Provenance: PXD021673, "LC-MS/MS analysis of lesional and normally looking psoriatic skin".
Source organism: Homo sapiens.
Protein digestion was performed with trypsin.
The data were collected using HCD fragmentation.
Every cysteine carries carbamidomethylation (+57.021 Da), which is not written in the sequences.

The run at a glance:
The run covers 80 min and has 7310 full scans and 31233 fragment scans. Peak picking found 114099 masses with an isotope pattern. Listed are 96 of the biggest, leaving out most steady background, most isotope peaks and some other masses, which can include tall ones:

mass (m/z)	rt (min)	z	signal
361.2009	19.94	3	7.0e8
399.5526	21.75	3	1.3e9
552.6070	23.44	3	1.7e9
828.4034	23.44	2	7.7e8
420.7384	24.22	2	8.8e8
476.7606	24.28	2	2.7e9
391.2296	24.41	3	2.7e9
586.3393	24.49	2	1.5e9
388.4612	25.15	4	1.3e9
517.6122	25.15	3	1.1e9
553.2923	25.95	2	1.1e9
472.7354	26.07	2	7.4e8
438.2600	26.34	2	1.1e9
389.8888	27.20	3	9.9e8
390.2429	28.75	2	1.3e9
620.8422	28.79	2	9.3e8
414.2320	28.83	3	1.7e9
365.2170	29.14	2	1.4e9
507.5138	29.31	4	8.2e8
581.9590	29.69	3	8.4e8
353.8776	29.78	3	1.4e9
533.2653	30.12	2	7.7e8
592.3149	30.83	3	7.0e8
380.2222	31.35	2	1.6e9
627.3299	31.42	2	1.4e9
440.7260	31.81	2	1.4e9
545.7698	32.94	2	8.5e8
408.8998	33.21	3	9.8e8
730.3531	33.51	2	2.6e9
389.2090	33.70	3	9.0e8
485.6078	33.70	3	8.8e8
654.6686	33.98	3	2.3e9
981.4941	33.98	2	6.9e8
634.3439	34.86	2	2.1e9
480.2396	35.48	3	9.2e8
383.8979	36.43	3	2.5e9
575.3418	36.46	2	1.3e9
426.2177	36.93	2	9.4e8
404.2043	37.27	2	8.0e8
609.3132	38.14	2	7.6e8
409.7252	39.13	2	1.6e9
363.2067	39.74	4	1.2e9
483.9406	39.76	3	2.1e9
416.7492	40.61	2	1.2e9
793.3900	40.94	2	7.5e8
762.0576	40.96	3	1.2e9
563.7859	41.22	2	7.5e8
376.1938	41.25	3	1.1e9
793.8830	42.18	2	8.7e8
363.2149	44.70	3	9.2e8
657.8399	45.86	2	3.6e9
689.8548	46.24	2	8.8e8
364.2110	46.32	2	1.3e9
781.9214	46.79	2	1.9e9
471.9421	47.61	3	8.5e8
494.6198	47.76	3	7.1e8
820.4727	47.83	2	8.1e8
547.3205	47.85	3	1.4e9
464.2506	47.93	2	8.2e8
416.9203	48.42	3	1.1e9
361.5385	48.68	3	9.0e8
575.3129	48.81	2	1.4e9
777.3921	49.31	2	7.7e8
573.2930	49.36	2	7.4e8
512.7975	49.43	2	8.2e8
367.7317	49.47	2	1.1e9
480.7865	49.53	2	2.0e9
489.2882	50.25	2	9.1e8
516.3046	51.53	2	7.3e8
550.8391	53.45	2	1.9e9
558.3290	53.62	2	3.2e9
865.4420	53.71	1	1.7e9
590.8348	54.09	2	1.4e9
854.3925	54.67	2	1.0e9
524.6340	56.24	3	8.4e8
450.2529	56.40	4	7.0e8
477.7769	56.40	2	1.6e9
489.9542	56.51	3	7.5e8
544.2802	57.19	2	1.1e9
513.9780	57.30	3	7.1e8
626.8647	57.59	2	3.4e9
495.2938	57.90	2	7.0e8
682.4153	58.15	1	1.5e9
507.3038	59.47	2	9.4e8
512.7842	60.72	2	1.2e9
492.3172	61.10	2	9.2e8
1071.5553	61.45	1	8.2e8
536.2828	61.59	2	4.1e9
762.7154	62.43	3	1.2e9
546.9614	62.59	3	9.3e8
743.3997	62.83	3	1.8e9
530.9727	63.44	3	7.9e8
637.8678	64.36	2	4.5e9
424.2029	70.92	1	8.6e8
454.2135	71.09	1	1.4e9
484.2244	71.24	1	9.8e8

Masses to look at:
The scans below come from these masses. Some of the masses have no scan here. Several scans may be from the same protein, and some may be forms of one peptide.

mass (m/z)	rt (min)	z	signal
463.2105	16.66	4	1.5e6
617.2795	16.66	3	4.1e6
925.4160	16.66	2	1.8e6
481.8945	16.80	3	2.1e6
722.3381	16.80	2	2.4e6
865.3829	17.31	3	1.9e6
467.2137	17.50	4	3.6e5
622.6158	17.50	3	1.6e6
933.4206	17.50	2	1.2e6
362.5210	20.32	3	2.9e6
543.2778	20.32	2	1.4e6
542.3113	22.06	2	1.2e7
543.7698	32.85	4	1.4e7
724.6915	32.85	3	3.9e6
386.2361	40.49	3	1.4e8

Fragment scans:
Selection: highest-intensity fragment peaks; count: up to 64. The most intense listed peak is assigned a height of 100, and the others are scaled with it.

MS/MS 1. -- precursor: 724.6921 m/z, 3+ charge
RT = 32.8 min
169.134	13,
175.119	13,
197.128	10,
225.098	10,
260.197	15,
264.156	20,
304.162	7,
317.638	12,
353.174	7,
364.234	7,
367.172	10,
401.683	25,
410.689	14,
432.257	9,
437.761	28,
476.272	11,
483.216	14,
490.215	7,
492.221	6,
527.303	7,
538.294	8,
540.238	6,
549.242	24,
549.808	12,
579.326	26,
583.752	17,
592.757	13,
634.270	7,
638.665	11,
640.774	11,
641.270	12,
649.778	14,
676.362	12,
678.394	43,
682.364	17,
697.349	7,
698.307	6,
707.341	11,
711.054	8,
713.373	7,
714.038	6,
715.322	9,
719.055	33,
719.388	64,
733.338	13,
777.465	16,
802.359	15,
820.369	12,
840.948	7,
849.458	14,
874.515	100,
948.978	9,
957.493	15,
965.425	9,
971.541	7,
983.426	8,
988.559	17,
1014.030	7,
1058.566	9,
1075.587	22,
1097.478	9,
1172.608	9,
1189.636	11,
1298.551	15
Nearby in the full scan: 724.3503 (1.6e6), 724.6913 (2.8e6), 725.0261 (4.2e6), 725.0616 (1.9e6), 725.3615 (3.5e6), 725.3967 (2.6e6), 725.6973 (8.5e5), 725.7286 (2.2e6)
Potential peptides:
1. HSQHGSVSYNSNPVVFKER | firm, 99%
Fragment assignments: 874.515 (y7), 678.394 (y5), 437.761 (y7^2+), 579.326 (y4), 401.683 (b8-H2O^2+), 549.242 (b10^2+), 1075.587 (y9), 988.559 (y8), 583.752 (b11-H2O^2+), 777.465 (y6), 802.359 (b8-H2O), 1298.551 (b12), 483.216 (b9-H2O^2+), 410.689 (b8^2+), 649.778 (b12^2+), 733.338 (b7), 169.134 (internal-PV-CO), 592.757 (b11^2+), 175.119 (y1), 641.270 (b12-NH3^2+), 317.638 (b6^2+), 820.369 (b8), 640.774 (b12-H2O^2+), 1189.636 (y10), 225.098 (b2), 197.128 (internal-PV), 367.172 (b7^2+), 1058.566 (y9-NH3), 965.425 (b9-H2O), 432.257 (y3), 1172.608 (y10-NH3), 715.322 (b7-H2O), 1097.478 (b10), 983.426 (b9), 538.294 (y9^2+), 490.215 (b4), 304.162 (y2), 634.270 (b6), 492.221 (b9^2+), 698.307 (b13^2+), 540.238 (b10-H2O^2+)

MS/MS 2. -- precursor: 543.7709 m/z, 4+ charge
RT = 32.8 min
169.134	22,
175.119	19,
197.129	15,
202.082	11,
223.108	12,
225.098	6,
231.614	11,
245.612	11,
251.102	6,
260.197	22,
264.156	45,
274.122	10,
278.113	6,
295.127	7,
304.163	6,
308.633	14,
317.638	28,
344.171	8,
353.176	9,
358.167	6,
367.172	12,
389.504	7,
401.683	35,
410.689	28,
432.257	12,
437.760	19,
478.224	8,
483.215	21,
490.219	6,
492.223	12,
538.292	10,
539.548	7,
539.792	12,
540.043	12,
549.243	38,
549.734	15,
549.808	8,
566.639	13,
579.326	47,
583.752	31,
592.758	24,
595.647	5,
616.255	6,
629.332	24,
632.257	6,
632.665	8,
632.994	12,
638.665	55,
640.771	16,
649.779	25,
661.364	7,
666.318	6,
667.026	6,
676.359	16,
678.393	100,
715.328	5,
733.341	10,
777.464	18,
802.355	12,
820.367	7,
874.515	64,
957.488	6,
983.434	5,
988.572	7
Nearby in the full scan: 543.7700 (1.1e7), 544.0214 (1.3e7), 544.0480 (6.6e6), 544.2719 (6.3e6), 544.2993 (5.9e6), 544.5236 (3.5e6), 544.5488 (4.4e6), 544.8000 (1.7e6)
The same neutral mass as scan 1, at another charge and at about the same time. The peaks in common include that scan's y1, y2, y3, y4, y5, y6, y7 and y7^2+.
Potential peptides:
1. HSQHGSVSYNSNPVVFKER | firm, 99%
Fragment assignments: 678.393 (y5), 874.515 (y7), 579.326 (y4), 549.243 (b10^2+), 401.683 (b8-H2O^2+), 583.752 (b11-H2O^2+), 317.638 (b6^2+), 410.689 (b8^2+), 649.779 (b12^2+), 592.758 (b11^2+), 169.134 (internal-PV-CO), 483.215 (b9-H2O^2+), 175.119 (y1), 437.760 (y7^2+), 777.464 (y6), 640.771 (b12-H2O^2+), 197.129 (internal-PV), 308.633 (b6-H2O^2+), 432.257 (y3), 492.223 (b9^2+), 223.108 (internal-SY-CO), 802.355 (b8-H2O), 367.172 (b7^2+), 202.082 (internal-NS), 245.612 (b4^2+), 733.341 (b7), 274.122 (b5^2+), 820.367 (b8), 661.364 (y5-NH3), 251.102 (internal-SY), 304.163 (y2), 278.113 (internal-YN), 616.255 (b6-H2O), 225.098 (b2), 490.219 (b4), 358.167 (b7-H2O^2+), 715.328 (b7-H2O), 983.434 (b9)

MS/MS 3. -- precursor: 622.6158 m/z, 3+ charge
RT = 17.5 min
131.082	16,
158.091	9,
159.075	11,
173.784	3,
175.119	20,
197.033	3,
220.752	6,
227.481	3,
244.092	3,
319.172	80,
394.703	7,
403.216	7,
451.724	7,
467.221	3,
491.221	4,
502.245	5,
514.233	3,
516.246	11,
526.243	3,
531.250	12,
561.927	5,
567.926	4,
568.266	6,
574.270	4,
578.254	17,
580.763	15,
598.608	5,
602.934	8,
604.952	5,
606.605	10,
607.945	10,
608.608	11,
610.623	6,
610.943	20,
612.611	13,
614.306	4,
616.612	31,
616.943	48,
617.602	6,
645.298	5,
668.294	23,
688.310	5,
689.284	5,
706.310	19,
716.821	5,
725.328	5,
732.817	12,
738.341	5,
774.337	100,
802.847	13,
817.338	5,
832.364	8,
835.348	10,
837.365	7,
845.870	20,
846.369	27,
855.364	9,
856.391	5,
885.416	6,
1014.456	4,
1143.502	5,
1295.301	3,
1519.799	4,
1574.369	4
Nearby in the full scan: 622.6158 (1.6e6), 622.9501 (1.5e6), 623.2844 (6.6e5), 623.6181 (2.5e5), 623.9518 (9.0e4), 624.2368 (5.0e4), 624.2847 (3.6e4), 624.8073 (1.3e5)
Potential peptides:
1. SASRETRNEEQSGDGSR | firm, 99%
Fragment assignments: 774.337 (b14^2+), 319.172 (y3), 616.943 (precursor-NH3^3+), 616.612 (precursor-H2O^3+), 846.369 (b16^2+), 668.294 (y12^2+), 175.119 (y1), 845.870 (y15-NH3^2+), 706.310 (y7), 578.254 (y6), 131.082 (a2), 580.763 (b10^2+), 802.847 (b15^2+), 531.250 (b5), 732.817 (y13^2+), 159.075 (b2), 516.246 (b9^2+), 835.348 (y8), 158.091 (y1-NH3), 837.365 (b16-H2O^2+), 451.724 (b8^2+), 394.703 (b7^2+), 885.416 (b8-NH3), 1143.502 (b10-NH3), 689.284 (y7-NH3), 716.821 (b13^2+), 688.310 (b12^2+), 817.338 (y8-H2O), 491.221 (y5), 1014.456 (b9-NH3), 244.092 (internal-NE)

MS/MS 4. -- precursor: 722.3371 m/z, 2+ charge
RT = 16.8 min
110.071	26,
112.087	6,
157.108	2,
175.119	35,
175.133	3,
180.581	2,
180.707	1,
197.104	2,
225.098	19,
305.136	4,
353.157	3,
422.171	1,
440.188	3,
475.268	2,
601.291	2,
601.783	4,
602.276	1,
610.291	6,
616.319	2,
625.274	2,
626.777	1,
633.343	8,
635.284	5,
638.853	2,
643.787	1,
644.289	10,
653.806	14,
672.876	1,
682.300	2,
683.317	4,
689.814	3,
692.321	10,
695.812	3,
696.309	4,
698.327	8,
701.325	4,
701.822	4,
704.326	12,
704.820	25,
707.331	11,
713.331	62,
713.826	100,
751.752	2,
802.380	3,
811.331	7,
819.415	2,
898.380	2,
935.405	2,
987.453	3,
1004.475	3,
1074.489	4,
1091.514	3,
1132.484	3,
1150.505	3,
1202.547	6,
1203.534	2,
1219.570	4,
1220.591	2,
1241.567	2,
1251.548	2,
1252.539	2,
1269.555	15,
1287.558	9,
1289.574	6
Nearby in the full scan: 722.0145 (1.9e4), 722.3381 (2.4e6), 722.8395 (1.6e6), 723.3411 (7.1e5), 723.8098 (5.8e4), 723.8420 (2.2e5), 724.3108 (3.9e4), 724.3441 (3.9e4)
Potential peptides:
1. HSQSGQGESAGSRR | firm, 99%
Fragment assignments: 713.826 (precursor-NH3^2+), 713.331 (precursor-H2O^2+), 175.119 (y1), 110.071 (immonium H), 225.098 (b2), 1269.555 (b13), 653.806 (y13^2+), 633.343 (y6), 811.331 (b8), 1202.547 (y12-NH3), 1289.574 (y13-NH3), 112.087 (immonium R-NH3), 610.291 (y12^2+), 635.284 (b13^2+), 601.783 (y12-NH3^2+), 1074.489 (y11-NH3), 1219.570 (y12), 1004.475 (y10), 1091.514 (y11), 987.453 (y10-NH3), 802.380 (y8-NH3), 440.188 (b4), 353.157 (b3), 157.108 (y1-H2O), 1241.567 (a13), 682.300 (b7), 616.319 (y6-NH3), 625.274 (b6), 819.415 (y8), 1252.539 (b13-NH3), 601.291 (y12-H2O^2+), 197.104 (a2), 475.268 (y4), 1251.548 (b13-H2O), 898.380 (b9), 422.171 (b4-H2O), 626.777 (b13-NH3^2+)

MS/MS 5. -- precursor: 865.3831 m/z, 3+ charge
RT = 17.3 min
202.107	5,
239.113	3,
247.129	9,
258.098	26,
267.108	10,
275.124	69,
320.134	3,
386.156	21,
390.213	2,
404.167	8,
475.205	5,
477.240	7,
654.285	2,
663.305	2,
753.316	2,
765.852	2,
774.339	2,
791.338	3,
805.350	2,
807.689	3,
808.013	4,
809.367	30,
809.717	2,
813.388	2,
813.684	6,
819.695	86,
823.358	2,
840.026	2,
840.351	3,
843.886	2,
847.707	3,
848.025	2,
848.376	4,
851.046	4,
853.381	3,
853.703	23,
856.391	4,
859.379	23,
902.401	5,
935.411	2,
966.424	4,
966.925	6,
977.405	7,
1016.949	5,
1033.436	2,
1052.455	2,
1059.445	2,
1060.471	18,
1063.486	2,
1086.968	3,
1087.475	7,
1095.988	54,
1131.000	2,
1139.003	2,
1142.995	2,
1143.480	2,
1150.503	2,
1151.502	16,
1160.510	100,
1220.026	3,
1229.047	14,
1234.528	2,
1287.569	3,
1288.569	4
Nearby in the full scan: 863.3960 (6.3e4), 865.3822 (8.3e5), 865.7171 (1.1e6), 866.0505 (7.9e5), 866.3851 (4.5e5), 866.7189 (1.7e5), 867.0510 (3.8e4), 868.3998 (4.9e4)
Potential peptides:
1. HHEASTQADSSRHSQSGQGESAGSR | firm, 99%
Fragment assignments: 1160.510 (y23^2+), 819.695 (y24^3+), 275.124 (b2), 1095.988 (y22^2+), 809.367 (y16^2+), 859.379 (precursor-H2O^3+), 386.156 (b3-H2O), 1060.471 (y21^2+), 1151.502 (y23-H2O^2+), 1229.047 (y24^2+), 267.108 (internal-HE), 247.129 (a2), 404.167 (b3), 977.405 (b9), 477.240 (y5), 1087.475 (y22-NH3^2+), 966.925 (b18^2+ isotope), 1016.949 (y20^2+), 475.205 (b4), 902.401 (b17^2+), 966.424 (b18^2+), 848.376 (y9), 1288.569 (y13 isotope), 1287.569 (y13), 791.338 (b7), 239.113 (internal-HE-CO), 1086.968 (y22-H2O^2+), 1220.026 (y24-H2O^2+), 774.339 (y8-NH3), 1150.503 (y12), 935.411 (y10), 654.285 (b12^2+), 663.305 (y7), 1059.445 (b20^2+), 765.852 (y15^2+), 390.213 (y4), 1063.486 (y11)

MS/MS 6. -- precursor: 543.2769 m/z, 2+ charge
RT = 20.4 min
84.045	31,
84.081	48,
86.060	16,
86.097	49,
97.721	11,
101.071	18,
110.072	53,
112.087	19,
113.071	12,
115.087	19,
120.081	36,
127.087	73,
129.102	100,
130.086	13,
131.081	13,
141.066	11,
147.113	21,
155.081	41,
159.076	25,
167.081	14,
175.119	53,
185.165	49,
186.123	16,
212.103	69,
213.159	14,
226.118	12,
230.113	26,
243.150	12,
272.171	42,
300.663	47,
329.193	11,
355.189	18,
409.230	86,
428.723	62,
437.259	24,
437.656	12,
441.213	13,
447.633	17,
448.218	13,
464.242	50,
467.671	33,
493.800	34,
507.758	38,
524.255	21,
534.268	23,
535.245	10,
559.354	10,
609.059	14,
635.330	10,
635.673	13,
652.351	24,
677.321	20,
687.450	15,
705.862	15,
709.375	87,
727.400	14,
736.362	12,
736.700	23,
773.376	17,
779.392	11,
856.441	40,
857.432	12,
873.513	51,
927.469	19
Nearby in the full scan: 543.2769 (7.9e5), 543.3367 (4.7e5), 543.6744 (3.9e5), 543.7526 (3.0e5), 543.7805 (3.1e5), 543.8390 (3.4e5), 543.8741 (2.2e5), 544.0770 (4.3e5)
Potential peptides:
1. ASAFGKDHPR | firm, 99%
Fragment assignments: 709.375 (y6), 409.230 (y3), 212.103 (b3-H2O), 428.723 (y7^2+), 175.119 (y1), 110.072 (immonium H), 464.242 (y8^2+), 84.081 (immonium K-NH3), 272.171 (y2), 856.441 (y7), 507.758 (y9^2+), 120.081 (immonium F), 230.113 (b3), 159.076 (b2), 652.351 (y5), 534.268 (precursor-H2O^2+), 524.255 (y4), 677.321 (b7), 927.469 (y8), 112.087 (immonium R-NH3), 355.189 (y6^2+), 186.123 (internal-GK), 448.218 (internal-FGKD), 131.081 (a2), 141.066 (b2-H2O), 635.330 (y5-NH3)

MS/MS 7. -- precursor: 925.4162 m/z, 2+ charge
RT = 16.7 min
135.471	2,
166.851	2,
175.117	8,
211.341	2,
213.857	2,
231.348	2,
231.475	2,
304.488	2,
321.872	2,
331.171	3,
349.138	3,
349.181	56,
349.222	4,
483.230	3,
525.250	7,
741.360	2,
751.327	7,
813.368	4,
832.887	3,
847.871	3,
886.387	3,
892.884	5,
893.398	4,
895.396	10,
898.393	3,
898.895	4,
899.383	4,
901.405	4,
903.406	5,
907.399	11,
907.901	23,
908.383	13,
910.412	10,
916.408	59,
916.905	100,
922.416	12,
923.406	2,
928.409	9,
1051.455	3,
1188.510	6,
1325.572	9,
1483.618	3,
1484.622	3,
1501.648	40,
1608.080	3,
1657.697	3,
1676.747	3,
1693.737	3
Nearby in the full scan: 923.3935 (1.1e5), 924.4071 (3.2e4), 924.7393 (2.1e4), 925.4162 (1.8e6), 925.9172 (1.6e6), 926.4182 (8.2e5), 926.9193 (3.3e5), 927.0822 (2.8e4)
Potential peptides:
1. HSGSRHHEASTQADSSR | firm, 99%
Fragment assignments: 916.905 (precursor-NH3^2+), 916.408 (precursor-H2O^2+), 349.181 (y3), 1501.648 (b14), 922.416 (y9), 928.409 (b8), 1325.572 (y12), 175.117 (y1), 525.250 (b5), 751.327 (b14^2+), 1188.510 (y11), 813.368 (y15^2+), 1051.455 (y10), 847.871 (y16-H2O^2+), 1484.622 (b14-NH3), 1657.697 (b16-H2O), 1483.618 (b14-H2O), 331.171 (y3-H2O)

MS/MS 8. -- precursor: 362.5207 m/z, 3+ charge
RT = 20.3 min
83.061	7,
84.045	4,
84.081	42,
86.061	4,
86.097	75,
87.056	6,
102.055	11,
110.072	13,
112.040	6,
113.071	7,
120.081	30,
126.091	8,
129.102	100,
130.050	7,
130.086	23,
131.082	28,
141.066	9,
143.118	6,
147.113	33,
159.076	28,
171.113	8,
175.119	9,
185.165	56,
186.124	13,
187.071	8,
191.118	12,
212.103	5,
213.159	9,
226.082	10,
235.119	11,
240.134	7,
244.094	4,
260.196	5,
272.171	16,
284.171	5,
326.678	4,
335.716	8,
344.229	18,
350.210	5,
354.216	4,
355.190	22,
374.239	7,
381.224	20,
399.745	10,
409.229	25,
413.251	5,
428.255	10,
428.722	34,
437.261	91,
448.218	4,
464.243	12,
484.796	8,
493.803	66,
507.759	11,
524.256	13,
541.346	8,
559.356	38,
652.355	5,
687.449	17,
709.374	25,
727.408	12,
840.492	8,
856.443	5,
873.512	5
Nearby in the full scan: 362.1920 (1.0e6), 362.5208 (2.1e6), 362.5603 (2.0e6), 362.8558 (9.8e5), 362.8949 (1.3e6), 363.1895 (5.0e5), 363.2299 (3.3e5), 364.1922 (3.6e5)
The same neutral mass as scan 6, in a different charge state and at about the same time. Shared peaks include scan 6's y4, y5, y6, y6^2+, y7, y7^2+, y8^2+ and y9^2+.
Potential peptides:
1. ASAFGKDHPR | firm, 99%
Fragment assignments: 84.081 (immonium K-NH3), 428.722 (y7^2+), 120.081 (immonium F), 131.082 (a2), 159.076 (b2), 709.374 (y6), 409.229 (y3), 355.190 (y6^2+), 272.171 (y2), 524.256 (y4), 110.072 (immonium H), 464.243 (y8^2+), 507.759 (y9^2+), 141.066 (b2-H2O), 175.119 (y1), 652.355 (y5), 856.443 (y7), 212.103 (b3-H2O), 326.678 (y5^2+), 448.218 (internal-FGKD)
Likely also present: VLGEKGKNIK, charge 3, m/z 362.56; its peaks: 147.113 (y1), 213.159 (b2), 260.196 (y2), 374.239 (y3), 559.356 (y5), 687.449 (y6), 873.512 (y8)

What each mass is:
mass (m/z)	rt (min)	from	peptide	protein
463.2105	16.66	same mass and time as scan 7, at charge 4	HSGSRHHEASTQADSSR	FLG
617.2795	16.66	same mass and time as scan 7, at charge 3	HSGSRHHEASTQADSSR	FLG
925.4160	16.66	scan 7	HSGSRHHEASTQADSSR	FLG
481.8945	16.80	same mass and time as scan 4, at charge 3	HSQSGQGESAGSRR	FLG
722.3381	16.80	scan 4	HSQSGQGESAGSRR	FLG
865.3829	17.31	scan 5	HHEASTQADSSRHSQSGQGESAGSR	FLG
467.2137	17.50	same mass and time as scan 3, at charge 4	SASRETRNEEQSGDGSR	FLG
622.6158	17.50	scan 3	SASRETRNEEQSGDGSR	FLG
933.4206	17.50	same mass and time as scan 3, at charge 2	SASRETRNEEQSGDGSR	FLG
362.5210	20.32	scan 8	ASAFGKDHPR	FLG
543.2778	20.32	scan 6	ASAFGKDHPR	FLG
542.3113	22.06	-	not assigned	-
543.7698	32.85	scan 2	HSQHGSVSYNSNPVVFKER	FLG
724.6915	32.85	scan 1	HSQHGSVSYNSNPVVFKER	FLG
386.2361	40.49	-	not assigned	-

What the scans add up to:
- Scans 1, 2, 3, 4, 5, 6, 7 and 8: 6 peptides of Filaggrin (FLG, P20930). These scans cover residues 3808-3855, 3993-4011 and 4017-4026 of its 4061 residues.